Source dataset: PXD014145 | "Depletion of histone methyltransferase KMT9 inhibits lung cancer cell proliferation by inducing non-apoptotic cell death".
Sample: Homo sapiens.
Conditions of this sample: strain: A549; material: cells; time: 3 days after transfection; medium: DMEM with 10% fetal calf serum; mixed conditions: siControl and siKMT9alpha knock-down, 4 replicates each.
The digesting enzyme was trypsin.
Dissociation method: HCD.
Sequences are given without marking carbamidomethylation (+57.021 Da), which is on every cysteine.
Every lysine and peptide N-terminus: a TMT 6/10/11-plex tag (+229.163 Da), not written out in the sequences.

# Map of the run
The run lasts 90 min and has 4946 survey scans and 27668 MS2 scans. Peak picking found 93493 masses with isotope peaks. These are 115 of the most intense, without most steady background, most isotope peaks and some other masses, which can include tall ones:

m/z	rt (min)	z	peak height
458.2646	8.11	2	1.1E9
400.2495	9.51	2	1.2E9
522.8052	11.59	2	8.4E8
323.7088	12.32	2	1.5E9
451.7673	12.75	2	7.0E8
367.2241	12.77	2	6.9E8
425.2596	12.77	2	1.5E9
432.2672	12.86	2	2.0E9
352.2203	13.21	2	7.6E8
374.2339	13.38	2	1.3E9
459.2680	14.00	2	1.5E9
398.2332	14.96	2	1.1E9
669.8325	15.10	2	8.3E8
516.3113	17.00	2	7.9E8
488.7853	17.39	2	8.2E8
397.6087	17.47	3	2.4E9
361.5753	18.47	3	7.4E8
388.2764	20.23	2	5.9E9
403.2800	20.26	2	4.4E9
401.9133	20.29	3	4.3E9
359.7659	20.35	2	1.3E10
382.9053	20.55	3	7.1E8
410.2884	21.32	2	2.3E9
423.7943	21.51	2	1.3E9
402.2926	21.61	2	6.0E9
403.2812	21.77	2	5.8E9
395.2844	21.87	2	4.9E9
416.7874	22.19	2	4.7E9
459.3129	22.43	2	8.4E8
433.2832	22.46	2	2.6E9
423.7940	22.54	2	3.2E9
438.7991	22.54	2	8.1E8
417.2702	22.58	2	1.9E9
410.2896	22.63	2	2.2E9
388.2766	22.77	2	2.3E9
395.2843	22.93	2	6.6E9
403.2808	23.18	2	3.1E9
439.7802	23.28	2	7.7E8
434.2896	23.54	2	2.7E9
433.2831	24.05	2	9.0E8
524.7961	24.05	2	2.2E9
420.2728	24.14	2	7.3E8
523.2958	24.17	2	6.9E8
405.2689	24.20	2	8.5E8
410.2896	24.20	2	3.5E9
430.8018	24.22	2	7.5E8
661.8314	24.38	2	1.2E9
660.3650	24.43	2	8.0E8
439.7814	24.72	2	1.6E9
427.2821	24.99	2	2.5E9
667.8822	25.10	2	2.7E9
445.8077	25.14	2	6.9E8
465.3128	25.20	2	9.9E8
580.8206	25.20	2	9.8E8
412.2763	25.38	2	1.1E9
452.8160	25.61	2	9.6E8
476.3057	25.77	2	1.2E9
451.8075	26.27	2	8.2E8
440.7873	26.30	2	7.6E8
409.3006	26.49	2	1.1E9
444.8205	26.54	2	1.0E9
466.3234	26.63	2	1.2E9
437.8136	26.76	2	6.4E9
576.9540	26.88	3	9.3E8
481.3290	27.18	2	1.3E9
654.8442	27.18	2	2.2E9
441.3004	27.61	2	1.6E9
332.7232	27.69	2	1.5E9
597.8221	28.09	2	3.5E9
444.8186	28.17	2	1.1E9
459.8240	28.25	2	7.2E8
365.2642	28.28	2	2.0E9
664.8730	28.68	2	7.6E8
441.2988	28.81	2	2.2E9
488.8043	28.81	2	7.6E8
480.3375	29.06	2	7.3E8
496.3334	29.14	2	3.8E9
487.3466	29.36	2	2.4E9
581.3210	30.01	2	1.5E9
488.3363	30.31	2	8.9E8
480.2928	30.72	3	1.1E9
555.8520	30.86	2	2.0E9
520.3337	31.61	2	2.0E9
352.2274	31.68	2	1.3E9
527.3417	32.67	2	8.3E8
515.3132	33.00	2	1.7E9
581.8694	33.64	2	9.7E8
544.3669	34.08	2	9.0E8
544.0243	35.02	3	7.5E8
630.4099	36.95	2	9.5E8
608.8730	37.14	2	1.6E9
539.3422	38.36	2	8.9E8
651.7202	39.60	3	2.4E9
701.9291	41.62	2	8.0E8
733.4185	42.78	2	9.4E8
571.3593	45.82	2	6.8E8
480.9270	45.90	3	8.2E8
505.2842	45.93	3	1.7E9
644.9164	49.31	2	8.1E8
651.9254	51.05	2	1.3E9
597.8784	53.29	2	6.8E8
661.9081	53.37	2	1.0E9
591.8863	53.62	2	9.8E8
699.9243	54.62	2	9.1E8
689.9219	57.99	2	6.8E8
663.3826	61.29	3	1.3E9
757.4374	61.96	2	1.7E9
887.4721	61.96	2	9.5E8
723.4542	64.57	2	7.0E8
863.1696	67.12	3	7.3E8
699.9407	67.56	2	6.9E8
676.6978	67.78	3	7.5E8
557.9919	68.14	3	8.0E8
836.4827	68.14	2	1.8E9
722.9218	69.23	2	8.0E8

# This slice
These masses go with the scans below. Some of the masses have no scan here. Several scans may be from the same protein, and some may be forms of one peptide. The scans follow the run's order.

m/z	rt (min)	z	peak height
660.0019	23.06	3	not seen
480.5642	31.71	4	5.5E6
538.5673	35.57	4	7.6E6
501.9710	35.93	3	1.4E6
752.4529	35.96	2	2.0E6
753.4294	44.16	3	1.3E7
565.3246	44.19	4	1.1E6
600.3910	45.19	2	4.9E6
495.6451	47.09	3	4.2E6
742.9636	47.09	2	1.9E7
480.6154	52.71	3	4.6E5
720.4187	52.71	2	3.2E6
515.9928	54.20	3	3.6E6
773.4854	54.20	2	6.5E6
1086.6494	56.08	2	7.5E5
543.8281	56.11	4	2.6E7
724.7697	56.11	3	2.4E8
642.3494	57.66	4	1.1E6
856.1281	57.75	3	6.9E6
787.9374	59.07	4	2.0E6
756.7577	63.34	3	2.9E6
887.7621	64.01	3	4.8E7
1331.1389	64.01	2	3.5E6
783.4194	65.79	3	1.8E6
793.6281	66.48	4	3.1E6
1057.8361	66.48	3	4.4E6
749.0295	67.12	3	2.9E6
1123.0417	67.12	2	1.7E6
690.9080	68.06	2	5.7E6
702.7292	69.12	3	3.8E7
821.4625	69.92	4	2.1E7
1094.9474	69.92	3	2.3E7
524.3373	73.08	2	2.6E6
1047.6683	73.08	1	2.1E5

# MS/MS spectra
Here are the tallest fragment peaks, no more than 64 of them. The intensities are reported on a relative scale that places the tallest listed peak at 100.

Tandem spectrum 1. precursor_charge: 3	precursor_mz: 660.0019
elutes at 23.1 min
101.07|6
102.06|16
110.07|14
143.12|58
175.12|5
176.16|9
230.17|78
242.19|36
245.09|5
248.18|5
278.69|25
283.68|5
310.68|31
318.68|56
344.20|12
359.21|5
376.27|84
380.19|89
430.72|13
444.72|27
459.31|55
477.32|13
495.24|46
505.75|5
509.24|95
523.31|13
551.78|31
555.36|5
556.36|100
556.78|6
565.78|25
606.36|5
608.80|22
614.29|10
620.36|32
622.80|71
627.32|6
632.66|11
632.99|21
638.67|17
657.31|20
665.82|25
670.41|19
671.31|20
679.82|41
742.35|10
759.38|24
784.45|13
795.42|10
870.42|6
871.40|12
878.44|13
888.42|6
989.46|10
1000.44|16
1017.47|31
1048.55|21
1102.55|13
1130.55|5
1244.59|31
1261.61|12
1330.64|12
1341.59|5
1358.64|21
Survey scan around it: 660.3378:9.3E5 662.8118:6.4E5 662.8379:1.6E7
Annotation:
102.06 E immonium
230.17 whole tag
245.09 internal PM[+15.9949]
278.69 y3-CH4SO²⁺
310.68 y3²⁺
359.21 b1
376.27 y1
380.19 b4²⁺
444.72 b5²⁺
459.31 y2-CH4SO
509.24 b6²⁺
523.31 y2
556.36 y3-CH4SO
556.78 b7-H2O²⁺
565.78 b7²⁺
614.29 b8-NH3²⁺
620.36 y3
622.80 b8²⁺
638.67 prec-CH4SO³⁺
670.41 y4-CH4SO
671.31 b9-NH3²⁺
679.82 b9²⁺
742.35 b4-NH3
759.38 b4
784.45 y5-CH4SO
871.40 b5-NH3
888.42 b5
1000.44 b6-NH3
1017.47 b6
1102.55 a7
1130.55 b7
1244.59 b8
1330.64 a9
1358.64 b9
Possible peptides:
1. EREDEELNNPM[+15.9949]K 99%

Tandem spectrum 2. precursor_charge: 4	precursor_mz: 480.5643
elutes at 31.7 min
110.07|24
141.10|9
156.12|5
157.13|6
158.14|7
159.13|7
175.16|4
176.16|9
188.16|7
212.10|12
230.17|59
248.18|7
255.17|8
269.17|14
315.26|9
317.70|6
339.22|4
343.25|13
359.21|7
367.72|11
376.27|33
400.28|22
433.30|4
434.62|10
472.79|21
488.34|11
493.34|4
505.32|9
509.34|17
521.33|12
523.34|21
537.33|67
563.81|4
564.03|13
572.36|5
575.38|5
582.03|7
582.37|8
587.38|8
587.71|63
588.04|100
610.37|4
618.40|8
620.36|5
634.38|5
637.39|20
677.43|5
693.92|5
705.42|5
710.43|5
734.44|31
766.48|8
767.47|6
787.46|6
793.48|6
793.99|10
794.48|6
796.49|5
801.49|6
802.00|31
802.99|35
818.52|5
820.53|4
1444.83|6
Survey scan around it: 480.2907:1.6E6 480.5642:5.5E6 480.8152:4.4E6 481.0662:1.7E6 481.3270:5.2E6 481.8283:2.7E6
Annotation:
230.17 whole tag
315.26 a1
343.25 b1
376.27 y1
434.62 b5³⁺
472.79 b4²⁺
488.34 y4²⁺
505.32 y2
537.33 y5-NH3²⁺
610.37 y6²⁺
618.40 y3
Possible peptides:
1. IKEDKLEK 90%
2. LKEDKLEK 10%
I/L variants: identical fragment masses.
Another precursor seems to contribute: IGHPAPNFK, 3+, precursor 480.29. Ions: b2 400.28, y2 523.34, b4 634.38, y3 637.39, b5 705.42, y4 734.44

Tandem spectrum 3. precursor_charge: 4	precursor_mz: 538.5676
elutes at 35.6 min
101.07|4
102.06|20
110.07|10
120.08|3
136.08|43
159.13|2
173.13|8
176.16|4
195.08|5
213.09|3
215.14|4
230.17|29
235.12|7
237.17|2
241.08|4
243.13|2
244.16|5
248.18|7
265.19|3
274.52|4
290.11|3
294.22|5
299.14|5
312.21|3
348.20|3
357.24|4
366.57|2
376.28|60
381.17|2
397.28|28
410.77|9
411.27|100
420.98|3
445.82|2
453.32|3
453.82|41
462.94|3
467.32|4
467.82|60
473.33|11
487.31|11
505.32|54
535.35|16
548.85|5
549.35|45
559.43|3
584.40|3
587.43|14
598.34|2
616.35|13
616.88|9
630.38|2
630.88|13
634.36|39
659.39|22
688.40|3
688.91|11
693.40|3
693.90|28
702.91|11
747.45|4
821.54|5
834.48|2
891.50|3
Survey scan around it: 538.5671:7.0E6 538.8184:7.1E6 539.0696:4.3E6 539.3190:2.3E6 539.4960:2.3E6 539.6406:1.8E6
Annotation:
102.06 E immonium
110.07 H immonium
136.08 Y immonium
215.14 internal LE-CO
230.17 whole tag
235.12 internal PH
243.13 internal LE
244.16 y2-H2O²⁺
274.52 b3³⁺
294.22 b1²⁺
312.21 b4³⁺
348.20 internal PHI
366.57 b5³⁺
376.28 y1
411.27 b3²⁺
467.82 b4²⁺
487.31 y2-H2O
505.32 y2
549.35 b5²⁺
559.43 a1
587.43 b1
616.35 y3-H2O
630.88 b6²⁺
634.36 y3
659.39 b7²⁺
693.90 b8-H2O²⁺
702.91 b8²⁺
747.45 y4
821.54 b3
834.48 y5
891.50 y6
Possible peptides:
1. KPHIYYGSLEEK 99%

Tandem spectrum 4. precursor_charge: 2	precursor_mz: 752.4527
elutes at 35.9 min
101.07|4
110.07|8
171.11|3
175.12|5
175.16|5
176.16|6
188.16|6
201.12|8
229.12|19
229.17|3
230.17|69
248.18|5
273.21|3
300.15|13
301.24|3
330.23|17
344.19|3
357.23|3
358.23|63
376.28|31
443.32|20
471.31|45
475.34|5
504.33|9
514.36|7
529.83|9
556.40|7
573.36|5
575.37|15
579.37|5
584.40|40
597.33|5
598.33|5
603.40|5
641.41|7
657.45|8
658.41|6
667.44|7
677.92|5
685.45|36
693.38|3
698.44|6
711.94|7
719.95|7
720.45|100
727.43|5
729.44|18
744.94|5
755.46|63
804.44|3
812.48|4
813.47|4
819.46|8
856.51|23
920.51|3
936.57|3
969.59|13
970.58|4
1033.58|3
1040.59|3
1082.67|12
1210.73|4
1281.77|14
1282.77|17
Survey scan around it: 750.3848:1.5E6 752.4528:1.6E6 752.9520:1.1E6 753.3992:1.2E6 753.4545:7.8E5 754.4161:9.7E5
Annotation:
101.07 Q immonium
230.17 whole tag
330.23 a1
358.23 b1
376.28 y1
443.32 a2
471.31 b2
504.33 y2
556.40 a3
575.37 y3
584.40 b3
657.45 a4
658.41 y4-CH4SO
667.44 b4-H2O
685.45 b4
720.45 prec-CH4SO²⁺
755.46 y5-CH4SO
819.46 y5
856.51 y6-CH4SO
920.51 y6
936.57 b7-CH4SO
969.59 y7-CH4SO
1033.58 y7
1082.67 y8-CH4SO
Possible peptides:
1. QILTPM[+15.9949]AQK 99%

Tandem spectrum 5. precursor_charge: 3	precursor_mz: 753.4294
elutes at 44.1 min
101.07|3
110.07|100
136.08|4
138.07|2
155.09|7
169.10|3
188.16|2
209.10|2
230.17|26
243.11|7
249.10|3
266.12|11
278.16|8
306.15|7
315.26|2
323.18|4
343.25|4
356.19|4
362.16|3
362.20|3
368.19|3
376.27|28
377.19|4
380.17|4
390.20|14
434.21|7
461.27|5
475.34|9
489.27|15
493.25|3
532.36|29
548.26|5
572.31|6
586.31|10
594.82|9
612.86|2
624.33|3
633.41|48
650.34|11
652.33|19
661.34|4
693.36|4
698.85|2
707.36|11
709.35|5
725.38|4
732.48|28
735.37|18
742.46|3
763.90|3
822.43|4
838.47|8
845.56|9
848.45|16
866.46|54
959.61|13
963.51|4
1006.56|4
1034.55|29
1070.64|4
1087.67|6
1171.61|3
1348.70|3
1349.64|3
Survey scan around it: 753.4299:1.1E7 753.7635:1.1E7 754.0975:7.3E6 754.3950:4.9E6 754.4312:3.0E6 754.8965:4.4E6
Annotation:
101.07 Q immonium
110.07 H immonium
136.08 Y immonium
169.10 internal PA
209.10 internal AH
230.17 whole tag
243.11 internal QN
266.12 internal HQ
306.15 internal PAH
356.19 internal QNL
362.20 a1
376.27 y1
380.17 internal HQN
390.20 b1
434.21 internal PAHQ
461.27 a2
475.34 y2
489.27 b2
493.25 internal HQNL
532.36 y3
548.26 internal PAHQN
586.31 b8²⁺
612.86 y9²⁺
624.33 a3
633.41 y4
650.34 b9²⁺
652.33 b3
661.34 internal PAHQNL
698.85 b10-NH3²⁺
707.36 b10²⁺
732.48 y5
735.37 b4-H2O
763.90 b11²⁺
838.47 a5
845.56 y6
848.45 b5-H2O
866.46 b5
959.61 y7
963.51 b6
1006.56 a7
1034.55 b7
1070.64 y8-NH3
1087.67 y8
1171.61 b8
Possible peptides:
1. CVYTIPAHQNLVTGVK 99%

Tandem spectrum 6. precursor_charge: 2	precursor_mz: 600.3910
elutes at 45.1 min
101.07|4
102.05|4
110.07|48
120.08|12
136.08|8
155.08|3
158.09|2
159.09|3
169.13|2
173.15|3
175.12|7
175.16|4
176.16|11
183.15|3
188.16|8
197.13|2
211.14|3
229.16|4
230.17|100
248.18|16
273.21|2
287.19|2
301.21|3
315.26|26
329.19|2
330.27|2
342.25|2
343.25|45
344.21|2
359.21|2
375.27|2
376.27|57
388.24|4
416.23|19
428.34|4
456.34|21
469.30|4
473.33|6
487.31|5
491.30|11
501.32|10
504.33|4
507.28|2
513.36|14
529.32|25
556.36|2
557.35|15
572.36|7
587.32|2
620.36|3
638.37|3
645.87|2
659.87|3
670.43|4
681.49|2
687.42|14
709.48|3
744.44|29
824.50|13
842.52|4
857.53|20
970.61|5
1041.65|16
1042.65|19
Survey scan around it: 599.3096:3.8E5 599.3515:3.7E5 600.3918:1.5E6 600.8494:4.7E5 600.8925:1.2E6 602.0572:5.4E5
Annotation:
230.17 whole tag
315.26 a1
343.25 b1
344.21 y4²⁺
376.27 y1
428.34 a2
456.34 b2
491.30 y2
513.36 b3
572.36 y3-H2O
681.49 a5
687.42 y4
709.48 b5
744.44 y5
824.50 b6
857.53 y6
Possible peptides:
1. LLGPVDK 95%

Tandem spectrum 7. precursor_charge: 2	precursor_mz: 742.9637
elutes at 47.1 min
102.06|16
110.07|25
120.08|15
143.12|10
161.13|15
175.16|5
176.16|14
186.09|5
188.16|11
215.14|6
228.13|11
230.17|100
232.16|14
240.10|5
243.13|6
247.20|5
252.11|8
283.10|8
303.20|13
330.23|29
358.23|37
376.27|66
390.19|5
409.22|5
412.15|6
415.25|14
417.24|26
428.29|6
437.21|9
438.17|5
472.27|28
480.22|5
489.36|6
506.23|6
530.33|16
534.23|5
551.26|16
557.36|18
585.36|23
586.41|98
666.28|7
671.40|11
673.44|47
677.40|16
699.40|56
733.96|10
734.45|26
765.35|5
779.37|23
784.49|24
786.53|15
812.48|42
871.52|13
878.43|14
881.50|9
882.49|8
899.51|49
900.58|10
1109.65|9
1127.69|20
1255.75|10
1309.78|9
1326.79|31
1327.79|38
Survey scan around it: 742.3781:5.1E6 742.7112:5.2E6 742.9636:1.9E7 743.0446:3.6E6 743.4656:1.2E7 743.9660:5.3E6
Annotation:
228.13 internal LN
230.17 whole tag
330.23 a1
358.23 b1
376.27 y1
415.25 b2
472.27 b3
489.36 y2
557.36 a4
585.36 b4
586.41 y3
671.40 a5
673.44 y4
699.40 b5
733.96 prec-H2O²⁺
734.45 prec-NH3²⁺
784.49 a6
786.53 y5
812.48 b6
871.52 a7
881.50 b7-H2O
882.49 b7-NH3
899.51 b7
1109.65 b9
1127.69 y9
Possible peptides:
1. QGGLNLSPLK 99%

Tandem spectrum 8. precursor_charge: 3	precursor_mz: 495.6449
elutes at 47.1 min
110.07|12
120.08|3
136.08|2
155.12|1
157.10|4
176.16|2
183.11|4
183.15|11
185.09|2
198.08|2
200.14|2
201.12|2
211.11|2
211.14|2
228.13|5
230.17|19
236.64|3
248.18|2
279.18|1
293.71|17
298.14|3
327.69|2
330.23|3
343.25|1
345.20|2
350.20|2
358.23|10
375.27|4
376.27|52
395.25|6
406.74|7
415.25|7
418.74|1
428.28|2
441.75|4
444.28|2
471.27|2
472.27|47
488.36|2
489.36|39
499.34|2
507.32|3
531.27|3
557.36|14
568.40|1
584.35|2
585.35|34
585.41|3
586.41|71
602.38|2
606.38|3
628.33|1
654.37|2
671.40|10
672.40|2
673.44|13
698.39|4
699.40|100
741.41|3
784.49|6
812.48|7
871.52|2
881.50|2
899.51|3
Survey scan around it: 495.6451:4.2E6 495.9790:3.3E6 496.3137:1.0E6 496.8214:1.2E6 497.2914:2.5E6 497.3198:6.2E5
The same neutral mass as scan 7, at another charge and at about the same time. Recurring here: scan 7's b4, b5, b6, b7, y1, y2, y3 and y4.
Annotation:
157.10 internal SP-CO
183.11 internal LS-H2O
183.15 internal PL-CO
185.09 internal SP
200.14 internal LN-CO
201.12 internal LS
211.14 internal PL
228.13 internal LN
230.17 whole tag
293.71 y3²⁺
330.23 a1
358.23 b1
376.27 y1
415.25 b2
444.28 a3
472.27 b3
489.36 y2
557.36 a4
568.40 y3-H2O
585.35 b4
586.41 y3
671.40 a5
673.44 y4
699.40 b5
784.49 a6
812.48 b6
871.52 a7
881.50 b7-H2O
899.51 b7
Possible peptides:
1. QGGLNLSPLK 99%

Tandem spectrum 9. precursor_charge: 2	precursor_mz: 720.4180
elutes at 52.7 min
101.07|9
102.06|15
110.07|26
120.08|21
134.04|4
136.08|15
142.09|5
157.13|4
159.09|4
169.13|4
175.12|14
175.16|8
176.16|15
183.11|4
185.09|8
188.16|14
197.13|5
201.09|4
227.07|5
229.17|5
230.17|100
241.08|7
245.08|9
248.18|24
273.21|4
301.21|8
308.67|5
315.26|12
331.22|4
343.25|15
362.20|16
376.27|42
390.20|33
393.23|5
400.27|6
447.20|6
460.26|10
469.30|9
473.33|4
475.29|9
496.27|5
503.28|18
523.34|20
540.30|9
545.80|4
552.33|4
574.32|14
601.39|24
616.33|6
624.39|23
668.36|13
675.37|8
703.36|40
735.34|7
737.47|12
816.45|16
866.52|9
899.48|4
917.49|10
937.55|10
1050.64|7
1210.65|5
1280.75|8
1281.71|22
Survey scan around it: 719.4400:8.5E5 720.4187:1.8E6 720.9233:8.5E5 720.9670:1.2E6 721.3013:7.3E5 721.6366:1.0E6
Annotation:
102.06 E immonium
120.08 F immonium
230.17 whole tag
362.20 a1
376.27 y1
390.20 b1
475.29 a2
503.28 b2
523.34 y2
574.32 b3
624.39 y3
675.37 a4
703.36 b4
737.47 y4
816.45 b5
866.52 y5
899.48 b6-H2O
917.49 b6
937.55 y6
1050.64 y7
Possible peptides:
1. CLAEITFK 99%

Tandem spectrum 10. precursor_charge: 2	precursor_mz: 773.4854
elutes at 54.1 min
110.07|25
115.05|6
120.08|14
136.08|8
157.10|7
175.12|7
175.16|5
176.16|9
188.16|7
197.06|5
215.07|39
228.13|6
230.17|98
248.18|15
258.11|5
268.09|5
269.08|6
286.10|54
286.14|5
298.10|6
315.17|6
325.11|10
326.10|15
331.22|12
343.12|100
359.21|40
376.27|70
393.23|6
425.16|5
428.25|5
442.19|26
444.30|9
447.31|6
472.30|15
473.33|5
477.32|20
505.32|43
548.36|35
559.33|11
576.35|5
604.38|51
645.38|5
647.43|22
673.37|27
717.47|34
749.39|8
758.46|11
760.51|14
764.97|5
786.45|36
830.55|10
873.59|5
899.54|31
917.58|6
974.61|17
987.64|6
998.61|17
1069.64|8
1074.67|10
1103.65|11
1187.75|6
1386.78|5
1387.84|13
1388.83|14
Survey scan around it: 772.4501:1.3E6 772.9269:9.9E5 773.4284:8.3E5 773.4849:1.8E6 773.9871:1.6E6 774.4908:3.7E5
Annotation:
230.17 whole tag
315.17 internal ISN
331.22 a1
359.21 b1
376.27 y1
428.25 internal ISNL
444.30 a2
472.30 b2
477.32 y2
548.36 y3
559.33 b3
645.38 a4
647.43 y4
673.37 b4
758.46 a5
760.51 y5
764.97 prec-NH3²⁺
786.45 b5
873.59 y6
899.54 b6
987.64 y7
998.61 b7
1069.64 b8
1074.67 y8
1187.75 y9
Possible peptides:
1. EISNLLVATK 99%

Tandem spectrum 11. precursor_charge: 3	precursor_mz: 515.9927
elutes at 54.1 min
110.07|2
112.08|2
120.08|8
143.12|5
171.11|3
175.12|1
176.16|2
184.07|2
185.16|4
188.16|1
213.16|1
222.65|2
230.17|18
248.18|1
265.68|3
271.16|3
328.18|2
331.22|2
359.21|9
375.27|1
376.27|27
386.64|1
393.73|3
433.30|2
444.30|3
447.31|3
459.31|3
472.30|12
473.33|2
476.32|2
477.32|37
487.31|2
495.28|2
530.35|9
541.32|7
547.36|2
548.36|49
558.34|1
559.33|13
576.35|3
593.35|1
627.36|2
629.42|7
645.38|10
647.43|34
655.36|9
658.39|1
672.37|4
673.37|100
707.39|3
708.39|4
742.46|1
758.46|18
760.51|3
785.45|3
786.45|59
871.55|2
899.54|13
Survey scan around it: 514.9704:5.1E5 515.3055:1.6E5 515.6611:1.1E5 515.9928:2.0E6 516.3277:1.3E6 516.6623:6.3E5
The same neutral mass as scan 10, at another charge and at about the same time. The peaks in common include scan 10's b4, b5, b6, y1, y2, y3, y4 and y5.
Annotation:
143.12 internal VA-CO
171.11 internal VA
185.16 internal LV-CO
213.16 internal LV
230.17 whole tag
265.68 y3-H2O²⁺
331.22 a1
359.21 b1
376.27 y1
444.30 a2
459.31 y2-H2O
472.30 b2
477.32 y2
530.35 y3-H2O
541.32 b3-H2O
548.36 y3
559.33 b3
629.42 y4-H2O
645.38 a4
647.43 y4
655.36 b4-H2O
673.37 b4
758.46 a5
760.51 y5
786.45 b5
871.55 a6
899.54 b6
Possible peptides:
1. EISNLLVATK 99%

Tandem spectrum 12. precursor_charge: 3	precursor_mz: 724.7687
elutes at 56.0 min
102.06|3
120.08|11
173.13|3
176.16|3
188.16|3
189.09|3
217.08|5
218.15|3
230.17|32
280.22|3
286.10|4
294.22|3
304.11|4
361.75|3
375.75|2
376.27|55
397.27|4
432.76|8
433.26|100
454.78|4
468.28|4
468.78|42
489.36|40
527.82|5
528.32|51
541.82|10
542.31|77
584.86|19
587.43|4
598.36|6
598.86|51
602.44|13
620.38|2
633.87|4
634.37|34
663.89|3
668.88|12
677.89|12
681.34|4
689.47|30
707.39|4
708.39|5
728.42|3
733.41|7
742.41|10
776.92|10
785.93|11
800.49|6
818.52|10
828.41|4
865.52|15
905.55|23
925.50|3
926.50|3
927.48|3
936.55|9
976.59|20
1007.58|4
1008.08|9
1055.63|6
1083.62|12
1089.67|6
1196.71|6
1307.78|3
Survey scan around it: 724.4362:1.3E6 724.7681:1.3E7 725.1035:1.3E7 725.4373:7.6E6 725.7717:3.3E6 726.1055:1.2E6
Annotation:
102.06 E immonium
120.08 F immonium
189.09 internal SE-CO
217.08 internal SE
230.17 whole tag
286.10 internal SES-H2O
294.22 b1²⁺
304.11 internal SES
375.75 b2²⁺
376.27 y1
433.26 b3²⁺
468.78 b4²⁺
489.36 y2
542.31 b5²⁺
587.43 b1
598.86 b6²⁺
602.44 y3
634.37 b7²⁺
668.88 b8-H2O²⁺
677.89 b8²⁺
689.47 y4
733.41 b9-H2O²⁺
742.41 b9²⁺
776.92 b10-H2O²⁺
785.93 b10²⁺
818.52 y5
865.52 b3
905.55 y6
936.55 b4
976.59 y7
1055.63 a5
1083.62 b5
1089.67 y8
1196.71 b6
1307.78 y10
Possible peptides:
1. KYDAFLASESLIK 99%

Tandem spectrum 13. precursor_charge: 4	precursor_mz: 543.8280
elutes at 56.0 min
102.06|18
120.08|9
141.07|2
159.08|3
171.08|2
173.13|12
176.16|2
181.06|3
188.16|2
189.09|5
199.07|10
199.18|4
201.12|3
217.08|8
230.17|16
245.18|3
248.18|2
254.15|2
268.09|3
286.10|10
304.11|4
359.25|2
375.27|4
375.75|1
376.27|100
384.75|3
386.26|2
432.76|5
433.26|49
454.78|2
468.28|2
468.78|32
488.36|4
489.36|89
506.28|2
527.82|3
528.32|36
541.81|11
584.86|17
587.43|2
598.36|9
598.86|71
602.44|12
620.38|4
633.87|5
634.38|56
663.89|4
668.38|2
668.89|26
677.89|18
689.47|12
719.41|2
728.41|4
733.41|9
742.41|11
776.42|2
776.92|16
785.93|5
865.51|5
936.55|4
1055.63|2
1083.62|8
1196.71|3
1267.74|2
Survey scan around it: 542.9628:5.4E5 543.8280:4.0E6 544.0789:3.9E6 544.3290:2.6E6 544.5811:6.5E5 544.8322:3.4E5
The same neutral mass as scan 12, in a different charge state and at about the same time. Shared peaks include that scan's b7²⁺, b8²⁺, b9²⁺, b10²⁺, y1, y2, y3 and y4.
Annotation:
102.06 E immonium
120.08 F immonium
141.07 internal AS-H2O
159.08 internal AS
173.13 internal SL-CO
189.09 internal SE-CO
199.07 internal SE-H2O
201.12 internal SL
217.08 internal SE
230.17 whole tag
245.18 y2²⁺
286.10 internal SES-H2O
304.11 internal SES
359.25 y1-NH3
375.75 b2²⁺
376.27 y1
433.26 b3²⁺
468.78 b4²⁺
489.36 y2
587.43 b1
598.86 b6²⁺
602.44 y3
634.38 b7²⁺
668.89 b8-H2O²⁺
677.89 b8²⁺
689.47 y4
733.41 b9-H2O²⁺
742.41 b9²⁺
776.92 b10-H2O²⁺
785.93 b10²⁺
865.51 b3
936.55 b4
1055.63 a5
1083.62 b5
1196.71 b6
1267.74 b7
Possible peptides:
1. KYDAFLASESLIK 99%

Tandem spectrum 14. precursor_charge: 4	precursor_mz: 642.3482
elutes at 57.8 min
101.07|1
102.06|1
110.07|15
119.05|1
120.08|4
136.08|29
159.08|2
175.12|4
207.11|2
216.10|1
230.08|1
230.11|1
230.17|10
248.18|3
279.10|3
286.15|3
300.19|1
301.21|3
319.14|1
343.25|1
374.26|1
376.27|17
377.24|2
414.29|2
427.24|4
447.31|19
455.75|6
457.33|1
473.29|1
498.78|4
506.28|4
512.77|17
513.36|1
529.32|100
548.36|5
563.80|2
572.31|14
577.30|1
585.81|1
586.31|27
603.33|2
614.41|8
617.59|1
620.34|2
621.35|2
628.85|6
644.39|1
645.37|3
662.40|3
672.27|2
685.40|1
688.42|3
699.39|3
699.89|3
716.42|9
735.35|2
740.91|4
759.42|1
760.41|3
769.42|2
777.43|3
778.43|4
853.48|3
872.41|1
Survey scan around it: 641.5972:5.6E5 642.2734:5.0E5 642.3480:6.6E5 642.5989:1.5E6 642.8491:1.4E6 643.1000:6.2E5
Annotation:
102.06 E immonium
110.07 H immonium
120.08 F immonium
136.08 Y immonium
159.08 internal TG
216.10 internal NT
230.08 internal DN
230.11 internal TGA
230.17 whole tag
279.10 internal YD
319.14 internal GNF
376.27 y1
377.24 b1
427.24 b5²⁺
447.31 y2
455.75 b6²⁺
506.28 b2
512.77 b7²⁺
548.36 y3
577.30 b8-H2O²⁺
586.31 b8²⁺
603.33 b3
644.39 y4-H2O
645.37 y4-NH3
662.40 y4
688.42 a4
699.39 b10²⁺
699.89 b10²⁺ 13C
716.42 b4
740.91 b11-H2O²⁺
759.42 y5-H2O
760.41 y5-NH3
769.42 b12-H2O²⁺
777.43 y5
778.43 b12²⁺
853.48 b5
Possible peptides:
1. FEPIHGNFLLTGAYDNTAK 99%

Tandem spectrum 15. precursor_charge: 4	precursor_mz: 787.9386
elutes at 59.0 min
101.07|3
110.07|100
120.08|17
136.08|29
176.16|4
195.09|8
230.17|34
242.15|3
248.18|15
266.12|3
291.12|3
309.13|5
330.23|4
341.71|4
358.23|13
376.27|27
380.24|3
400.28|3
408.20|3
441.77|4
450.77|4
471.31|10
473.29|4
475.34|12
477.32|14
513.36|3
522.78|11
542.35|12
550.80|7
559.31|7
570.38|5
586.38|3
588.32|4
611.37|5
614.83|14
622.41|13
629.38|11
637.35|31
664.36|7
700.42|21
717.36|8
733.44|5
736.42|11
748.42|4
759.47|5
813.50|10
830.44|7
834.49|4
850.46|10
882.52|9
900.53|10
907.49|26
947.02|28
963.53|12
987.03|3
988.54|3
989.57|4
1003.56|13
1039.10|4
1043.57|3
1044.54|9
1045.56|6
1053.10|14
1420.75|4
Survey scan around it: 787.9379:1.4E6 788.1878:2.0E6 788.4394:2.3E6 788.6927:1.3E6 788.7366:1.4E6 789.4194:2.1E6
Annotation:
101.07 Q immonium
110.07 H immonium
136.08 Y immonium
195.09 internal HG
230.17 whole tag
309.13 internal HGN
330.23 a1
358.23 b1
376.27 y1
408.20 internal VHGN
471.31 b2
473.29 internal DK
477.32 y2
522.78 y7²⁺
542.35 b3
586.38 internal KDL
588.32 internal DKD
611.37 b4-H2O
629.38 b4
637.35 y3
700.42 b5
717.36 internal EDKD
736.42 y4
813.50 b6
850.46 y5
882.52 b7-H2O
900.53 b7
907.49 y6
947.02 b13²⁺
987.03 y13²⁺
1003.56 b14²⁺
1043.57 y14²⁺
1044.54 y7
1053.10 b15²⁺
1420.75 b11
Possible peptides:
1. QLASALSYLEDKDLVHGNVCTK 99%

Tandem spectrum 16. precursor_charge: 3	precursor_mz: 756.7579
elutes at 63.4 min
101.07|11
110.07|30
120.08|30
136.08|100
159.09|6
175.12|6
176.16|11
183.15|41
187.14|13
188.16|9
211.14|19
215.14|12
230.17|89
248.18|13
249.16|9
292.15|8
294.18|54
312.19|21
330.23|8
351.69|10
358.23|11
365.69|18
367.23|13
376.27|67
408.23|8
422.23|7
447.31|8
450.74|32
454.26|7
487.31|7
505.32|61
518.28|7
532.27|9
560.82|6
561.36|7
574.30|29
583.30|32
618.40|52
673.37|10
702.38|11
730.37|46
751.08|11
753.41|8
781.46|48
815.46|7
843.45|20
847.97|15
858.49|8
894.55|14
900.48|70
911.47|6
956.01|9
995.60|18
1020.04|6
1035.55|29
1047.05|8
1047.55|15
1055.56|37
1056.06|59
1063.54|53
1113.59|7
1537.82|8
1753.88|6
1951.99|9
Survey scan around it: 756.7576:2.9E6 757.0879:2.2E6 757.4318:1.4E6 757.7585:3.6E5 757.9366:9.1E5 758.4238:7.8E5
Annotation:
110.07 H immonium
120.08 F immonium
136.08 Y immonium
183.15 internal PI-CO
187.14 internal IT-CO
211.14 internal PI
215.14 internal IT
230.17 whole tag
292.15 b3²⁺
294.18 internal PIT-H2O
312.19 internal PIT
365.69 b4²⁺
367.23 b1
376.27 y1
422.23 b5²⁺
450.74 b6²⁺
454.26 b2
487.31 y2-H2O
505.32 y2
532.27 b7²⁺
583.30 b3
618.40 y3
702.38 a4
730.37 b4
751.08 prec-NH3³⁺
781.46 y4
815.46 a5
843.45 b5
894.55 y5
900.48 b6
995.60 y6
1035.55 a7
1063.54 b7
Possible peptides:
1. HSQ[+0.9840]FIGYPITLYLEK 70%
2. HSQ[+0.9840]FLGYPITLYLEK 30%
I/L variants: identical fragment masses.

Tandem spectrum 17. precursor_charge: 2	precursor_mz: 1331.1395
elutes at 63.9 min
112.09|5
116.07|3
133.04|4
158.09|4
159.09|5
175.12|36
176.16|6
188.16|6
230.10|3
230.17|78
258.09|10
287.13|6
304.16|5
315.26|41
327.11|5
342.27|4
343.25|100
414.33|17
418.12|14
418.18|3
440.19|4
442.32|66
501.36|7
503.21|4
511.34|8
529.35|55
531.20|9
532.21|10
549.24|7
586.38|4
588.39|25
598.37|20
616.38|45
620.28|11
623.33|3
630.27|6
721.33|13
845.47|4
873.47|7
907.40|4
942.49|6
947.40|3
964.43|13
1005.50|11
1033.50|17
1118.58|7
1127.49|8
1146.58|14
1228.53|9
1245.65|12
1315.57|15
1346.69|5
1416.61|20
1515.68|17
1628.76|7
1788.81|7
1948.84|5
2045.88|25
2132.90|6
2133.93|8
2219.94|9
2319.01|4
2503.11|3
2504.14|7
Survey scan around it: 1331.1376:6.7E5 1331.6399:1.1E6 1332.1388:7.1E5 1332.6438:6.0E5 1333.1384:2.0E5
Annotation:
112.09 R-NH3 immonium
133.04 C(cam) immonium
158.09 y1-NH3
159.09 W immonium
175.12 y1
230.10 internal PC-CO
230.17 whole tag
258.09 internal PC
287.13 y2-NH3
304.16 y2
315.26 a1
343.25 b1
414.33 a2
418.12 internal PCC
418.18 y3-NH3
442.32 b2
501.36 a3
511.34 b3-H2O
529.35 b3
531.20 internal PCCI
532.21 y4-NH3
549.24 y4
588.39 a4
598.37 b4-H2O
616.38 b4
620.28 y5
630.27 internal PCCIV
721.33 y6
845.47 a6
873.47 b6
907.40 y7
947.40 y8-NH3
964.43 y8
1005.50 a7
1033.50 b7
1118.58 a8
1127.49 y9
1146.58 b8
1228.53 y10
1245.65 b9
1315.57 y11
1346.69 b10
1416.61 y12
1515.68 y13
1628.76 y14
1788.81 y15
1948.84 y16
2045.88 y17
2132.90 y18
2219.94 y19
2319.01 y20
Possible peptides:
1. LVSSPCCIVTSTYGWTANMER 99%

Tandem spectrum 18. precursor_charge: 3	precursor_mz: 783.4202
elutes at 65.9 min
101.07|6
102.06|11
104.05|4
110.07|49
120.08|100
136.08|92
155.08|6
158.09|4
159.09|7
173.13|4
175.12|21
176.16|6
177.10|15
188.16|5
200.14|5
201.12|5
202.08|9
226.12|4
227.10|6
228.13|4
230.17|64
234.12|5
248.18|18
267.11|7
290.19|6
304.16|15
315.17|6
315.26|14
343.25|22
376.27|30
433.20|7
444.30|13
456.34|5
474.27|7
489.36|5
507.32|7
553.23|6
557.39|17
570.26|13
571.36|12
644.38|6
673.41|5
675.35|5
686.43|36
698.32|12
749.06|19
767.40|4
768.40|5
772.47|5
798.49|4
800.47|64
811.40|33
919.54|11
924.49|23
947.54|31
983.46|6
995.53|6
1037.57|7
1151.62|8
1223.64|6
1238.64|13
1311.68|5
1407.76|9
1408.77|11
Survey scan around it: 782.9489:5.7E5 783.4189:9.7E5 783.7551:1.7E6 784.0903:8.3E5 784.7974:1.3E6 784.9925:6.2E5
Annotation:
101.07 Q immonium
102.06 E immonium
110.07 H immonium
120.08 F immonium
136.08 Y immonium
158.09 y1-NH3
175.12 y1
200.14 internal NL-CO
202.08 internal SN
228.13 internal NL
230.17 whole tag
267.11 internal HE
304.16 y2
315.17 internal SNL
315.26 a1
343.25 b1
433.20 y3
444.30 b2
553.23 y4-NH3
557.39 b3
570.26 y4
686.43 b4
698.32 y5
772.47 a5
800.47 b5
811.40 y6
919.54 a6
924.49 y7
947.54 b6
1037.57 y8
1151.62 y9
1238.64 y10
1311.68 b9
Possible peptides:
1. LTLENFYSNLILQHEER 99%

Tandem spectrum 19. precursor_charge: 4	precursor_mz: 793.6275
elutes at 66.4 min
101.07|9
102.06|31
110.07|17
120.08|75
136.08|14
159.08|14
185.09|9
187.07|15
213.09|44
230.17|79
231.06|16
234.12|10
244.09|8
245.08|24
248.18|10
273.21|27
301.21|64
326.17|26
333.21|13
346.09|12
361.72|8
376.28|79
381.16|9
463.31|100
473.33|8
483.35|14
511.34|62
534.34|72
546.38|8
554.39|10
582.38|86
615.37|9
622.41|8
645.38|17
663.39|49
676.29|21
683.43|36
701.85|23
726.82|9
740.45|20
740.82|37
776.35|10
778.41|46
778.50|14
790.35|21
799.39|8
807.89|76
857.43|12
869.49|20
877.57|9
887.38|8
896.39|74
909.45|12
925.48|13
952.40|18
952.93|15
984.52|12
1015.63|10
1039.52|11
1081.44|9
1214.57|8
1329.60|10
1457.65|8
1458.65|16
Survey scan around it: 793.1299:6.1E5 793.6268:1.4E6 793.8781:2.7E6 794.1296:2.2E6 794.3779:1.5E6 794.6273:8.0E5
Annotation:
102.06 E immonium
120.08 F immonium
159.08 internal TG
187.07 internal GE
230.17 whole tag
231.06 internal DD
244.09 internal EN
245.08 internal ED
273.21 a1
301.21 b1
326.17 internal EVP
346.09 internal DDD
376.28 y1
463.31 y2
483.35 a3
511.34 b3
534.34 y3
554.39 a4
582.38 b4
645.38 y4-H2O
663.39 y4
683.43 b5
740.45 b6
778.41 y5
799.39 y12-NH3²⁺
807.89 y12²⁺
857.43 y13²⁺
869.49 b7
925.48 y6
984.52 b8
1039.52 y7
1214.57 b10
1329.60 b11
1458.65 b12
Possible peptides:
1. APLATGEDDDDEVPDLVENFDEASK and a sodium ion in place of a proton (+21.982 Da), position not fixed by the fragments 90%

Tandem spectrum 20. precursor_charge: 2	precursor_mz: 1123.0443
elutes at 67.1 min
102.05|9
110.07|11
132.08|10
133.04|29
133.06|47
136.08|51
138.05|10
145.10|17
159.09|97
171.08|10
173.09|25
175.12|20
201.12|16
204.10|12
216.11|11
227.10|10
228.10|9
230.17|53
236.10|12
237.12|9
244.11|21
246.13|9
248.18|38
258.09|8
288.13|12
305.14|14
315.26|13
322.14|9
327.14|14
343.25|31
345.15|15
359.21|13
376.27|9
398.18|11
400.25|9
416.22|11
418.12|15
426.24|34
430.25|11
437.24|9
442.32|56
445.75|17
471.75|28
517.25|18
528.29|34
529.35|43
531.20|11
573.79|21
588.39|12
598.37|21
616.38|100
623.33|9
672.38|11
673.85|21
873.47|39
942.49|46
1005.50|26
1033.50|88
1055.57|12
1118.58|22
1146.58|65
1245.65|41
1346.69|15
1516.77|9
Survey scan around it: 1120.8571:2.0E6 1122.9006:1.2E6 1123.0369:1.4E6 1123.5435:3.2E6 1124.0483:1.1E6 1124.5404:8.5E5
Relative to scan 17, the neutral mass is about 416.19 Da lighter. Recurring here: that scan's b2, b3, b4, b6, b7, b8, b9 and b10. Moved by the same mass: scan 17's y6 to 305.14 (y3 here).
Annotation:
133.04 C(cam) immonium
133.06 y1
136.08 Y immonium
145.10 internal TA-CO
159.09 W immonium
173.09 internal TA
201.12 internal VT
204.10 y2
216.11 internal GW-CO
230.17 whole tag
244.11 internal GW
258.09 internal PC
288.13 internal WT
305.14 y3
315.26 a1
322.14 internal TYG
327.14 internal GWT-H2O
343.25 b1
345.15 internal GWT
418.12 internal PCC
442.32 b2
529.35 b3
531.20 internal PCCI
588.39 a4
598.37 b4-H2O
616.38 b4
873.47 b6
1005.50 a7
1033.50 b7
1118.58 a8
1146.58 b8
1245.65 b9
1346.69 b10
1516.77 b12-H2O
Possible peptides:
1. LVSSPCCIVTSTYGWTAN 99%

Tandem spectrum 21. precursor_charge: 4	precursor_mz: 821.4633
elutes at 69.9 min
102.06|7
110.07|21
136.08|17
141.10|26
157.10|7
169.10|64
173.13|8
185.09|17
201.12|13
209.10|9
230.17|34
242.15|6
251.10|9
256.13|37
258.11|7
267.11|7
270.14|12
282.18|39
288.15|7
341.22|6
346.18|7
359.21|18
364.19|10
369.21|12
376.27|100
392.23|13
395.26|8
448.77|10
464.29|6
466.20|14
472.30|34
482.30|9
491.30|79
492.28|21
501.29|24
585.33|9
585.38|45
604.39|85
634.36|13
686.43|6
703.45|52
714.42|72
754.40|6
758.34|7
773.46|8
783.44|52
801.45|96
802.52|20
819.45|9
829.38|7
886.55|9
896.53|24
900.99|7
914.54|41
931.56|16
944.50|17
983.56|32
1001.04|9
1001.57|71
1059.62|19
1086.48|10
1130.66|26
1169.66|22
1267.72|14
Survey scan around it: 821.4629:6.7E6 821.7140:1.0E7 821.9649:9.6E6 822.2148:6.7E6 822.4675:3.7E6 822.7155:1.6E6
Annotation:
102.06 E immonium
110.07 H immonium
136.08 Y immonium
141.10 internal PA-CO
157.10 internal SP-CO
169.10 internal PA
173.13 internal SI-CO
185.09 internal SP
201.12 internal SI
209.10 internal HA
230.17 whole tag
242.15 internal LQ
251.10 internal SY
256.13 internal SPA
258.11 internal QE
267.11 internal EH
270.14 internal SIS-H2O
282.18 internal PAL
288.15 internal SIS
346.18 internal LSY-H2O
359.21 b1
364.19 internal LSY
369.21 internal ISPA
376.27 y1
395.26 internal PALL
466.20 internal QEHA
472.30 b2
482.30 internal PALLS
491.30 y2
585.38 b3
604.39 y3
634.36 y9²⁺
686.43 y4-NH3
703.45 y4
714.42 b4
754.40 y11-NH3²⁺
773.46 a5
783.44 b5-H2O
801.45 b5
802.52 y5
819.45 y12²⁺
886.55 a6
896.53 b6-H2O
900.99 y13²⁺
914.54 b6
931.56 y6
944.50 y14²⁺
983.56 b7-H2O
1001.04 y15²⁺
1001.57 b7
1059.62 y7
1130.66 y8
1169.66 b9
1267.72 y9
Possible peptides:
1. ELLESISPALLSYLQEHAQEVVLDK 99%

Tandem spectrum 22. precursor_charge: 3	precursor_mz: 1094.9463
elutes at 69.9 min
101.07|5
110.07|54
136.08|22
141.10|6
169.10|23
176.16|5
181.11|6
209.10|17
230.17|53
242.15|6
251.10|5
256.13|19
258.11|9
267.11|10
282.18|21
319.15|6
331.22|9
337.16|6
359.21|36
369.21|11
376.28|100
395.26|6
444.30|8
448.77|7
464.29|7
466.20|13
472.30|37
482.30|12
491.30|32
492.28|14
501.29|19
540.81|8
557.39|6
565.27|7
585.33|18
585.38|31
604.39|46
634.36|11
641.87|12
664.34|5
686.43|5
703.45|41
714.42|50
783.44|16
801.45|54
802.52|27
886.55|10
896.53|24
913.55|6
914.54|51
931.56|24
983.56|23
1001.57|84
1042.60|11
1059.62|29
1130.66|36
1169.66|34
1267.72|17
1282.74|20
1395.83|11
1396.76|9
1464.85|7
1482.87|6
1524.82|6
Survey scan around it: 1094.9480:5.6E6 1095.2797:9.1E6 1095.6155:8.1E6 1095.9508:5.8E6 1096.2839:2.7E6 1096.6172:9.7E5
The same neutral mass as scan 21, at another charge and at about the same time. Recurring here: scan 21's y3, y4, y5, y6, y7, y8, y9 and y9²⁺.
Annotation:
101.07 Q immonium
110.07 H immonium
136.08 Y immonium
141.10 internal PA-CO
169.10 internal PA
181.11 internal HA-CO
209.10 internal HA
230.17 whole tag
242.15 internal LQ
251.10 internal SY
256.13 internal SPA
258.11 internal QE
267.11 internal EH
282.18 internal PAL
331.22 a1
337.16 internal HAQ
359.21 b1
369.21 internal ISPA
376.28 y1
395.26 internal PALL
444.30 a2
466.20 internal QEHA
472.30 b2
482.30 internal PALLS
491.30 y2
557.39 a3
585.38 b3
604.39 y3
634.36 y9²⁺
686.43 y4-NH3
703.45 y4
714.42 b4
783.44 b5-H2O
801.45 b5
802.52 y5
886.55 a6
896.53 b6-H2O
913.55 y6-H2O
914.54 b6
931.56 y6
983.56 b7-H2O
1001.57 b7
1042.60 y7-NH3
1059.62 y7
1130.66 y8
1169.66 b9
1267.72 y9
1282.74 b10
1395.83 b11
1396.76 y10
1464.85 b12-H2O
1482.87 b12
1524.82 y11
Possible peptides:
1. ELLESISPALLSYLQEHAQEVVLDK 99%

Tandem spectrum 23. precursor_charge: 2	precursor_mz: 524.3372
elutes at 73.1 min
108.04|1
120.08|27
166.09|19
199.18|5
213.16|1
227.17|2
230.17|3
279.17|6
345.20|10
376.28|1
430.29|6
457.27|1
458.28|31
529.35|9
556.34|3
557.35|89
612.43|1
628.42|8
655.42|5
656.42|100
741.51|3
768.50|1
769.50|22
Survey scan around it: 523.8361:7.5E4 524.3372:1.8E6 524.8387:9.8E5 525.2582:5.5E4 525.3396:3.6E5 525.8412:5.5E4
Annotation:
120.08 F immonium
166.09 y1
199.18 internal LL-CO
213.16 internal LV
227.17 internal LL
230.17 whole tag
279.17 y2
345.20 b1
430.29 a2
458.28 b2
529.35 a3
557.35 b3
628.42 a4
656.42 b4
741.51 a5
769.50 b5
Possible peptides:
1. DLVVLLF 99%

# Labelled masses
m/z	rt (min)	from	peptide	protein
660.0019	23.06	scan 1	EREDEELNNPM[+15.9949]K	YJU2
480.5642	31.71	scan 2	IKEDKLEK	KLC1 (or a close relative)
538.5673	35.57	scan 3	KPHIYYGSLEEK	PRPF4
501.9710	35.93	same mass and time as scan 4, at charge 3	QILTPM[+15.9949]AQK	PUM3
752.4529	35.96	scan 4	QILTPM[+15.9949]AQK	PUM3
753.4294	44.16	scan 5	CVYTIPAHQNLVTGVK	PRPF4
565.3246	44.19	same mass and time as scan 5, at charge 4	CVYTIPAHQNLVTGVK	PRPF4
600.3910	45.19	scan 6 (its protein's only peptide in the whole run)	LLGPVDK	VSIR (rests on one peptide)
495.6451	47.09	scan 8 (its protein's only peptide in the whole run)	QGGLNLSPLK	CMSS1 (rests on one peptide)
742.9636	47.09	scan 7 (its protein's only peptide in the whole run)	QGGLNLSPLK	CMSS1 (rests on one peptide)
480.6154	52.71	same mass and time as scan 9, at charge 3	CLAEITFK	YJU2
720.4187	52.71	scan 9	CLAEITFK	YJU2
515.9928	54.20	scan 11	EISNLLVATK	JAK1
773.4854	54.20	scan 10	EISNLLVATK	JAK1
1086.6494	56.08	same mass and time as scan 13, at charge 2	KYDAFLASESLIK	RPL10A
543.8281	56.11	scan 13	KYDAFLASESLIK	RPL10A
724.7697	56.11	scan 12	KYDAFLASESLIK	RPL10A
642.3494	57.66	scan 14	FEPIHGNFLLTGAYDNTAK	PRPF4
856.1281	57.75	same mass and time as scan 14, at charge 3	FEPIHGNFLLTGAYDNTAK	PRPF4
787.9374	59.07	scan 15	QLASALSYLEDKDLVHGNVCTK	JAK1
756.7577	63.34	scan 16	HSQ[+0.9840]FIGYPITLYLEK (I or L uncertain)	HSP90AB1 (or a close relative)
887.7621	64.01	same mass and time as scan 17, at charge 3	LVSSPCCIVTSTYGWTANMER	HSP90AB1
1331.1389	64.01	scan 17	LVSSPCCIVTSTYGWTANMER	HSP90AB1
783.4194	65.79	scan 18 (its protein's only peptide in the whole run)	LTLENFYSNLILQHEER	STK38L (rests on one peptide)
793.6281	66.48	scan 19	APLATGEDDDDEVPDLVENFDEASK plus a sodium ion in place of a proton (+21.982 Da), site not determined	BTF3
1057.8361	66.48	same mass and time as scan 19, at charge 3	APLATGEDDDDEVPDLVENFDEASK and a sodium ion in place of a proton (+21.982 Da), position not fixed by the fragments	BTF3
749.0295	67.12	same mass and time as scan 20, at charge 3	LVSSPCCIVTSTYGWTAN	HSP90AB1 (or a close relative)
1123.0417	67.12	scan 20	LVSSPCCIVTSTYGWTAN	HSP90AB1 (or a close relative)
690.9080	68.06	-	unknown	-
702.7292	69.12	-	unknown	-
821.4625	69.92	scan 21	ELLESISPALLSYLQEHAQEVVLDK	PUM3
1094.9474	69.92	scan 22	ELLESISPALLSYLQEHAQEVVLDK	PUM3
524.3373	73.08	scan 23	DLVVLLF	HSP90AB1 (or a close relative)
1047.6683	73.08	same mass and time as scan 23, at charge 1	DLVVLLF	HSP90AB1 (or a close relative)

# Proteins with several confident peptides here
- Scans 1 and 9: 2 peptides of Splicing factor YJU2 (YJU2, Q9BW85). These scans cover residues 83-90 and 124-135 of its 323 residues.
- Scans 3, 5 and 14: 3 peptides of U4/U6 small nuclear ribonucleoprotein Prp4 (PRPF4, O43172). These scans cover residues 27-38 and 441-475 of its 522 residues.
- Scans 4, 21 and 22: 2 peptides of Pumilio homolog 3 (PUM3, Q15397). These scans cover residues 311-319 and 481-505 of its 648 residues.
- Scans 10, 11 and 15: 2 peptides of Tyrosine-protein kinase JAK1 (JAK1, P23458). These scans cover residues 550-559 and 697-718 of its 1154 residues.
- Scans 16, 17, 20 and 23: 4 peptides of Heat shock protein HSP 90-beta (HSP90AB1, P08238). These scans cover residues 205-219, 584-604 and 653-659 of its 724 residues. 3 of the peptides could also come from a close relative.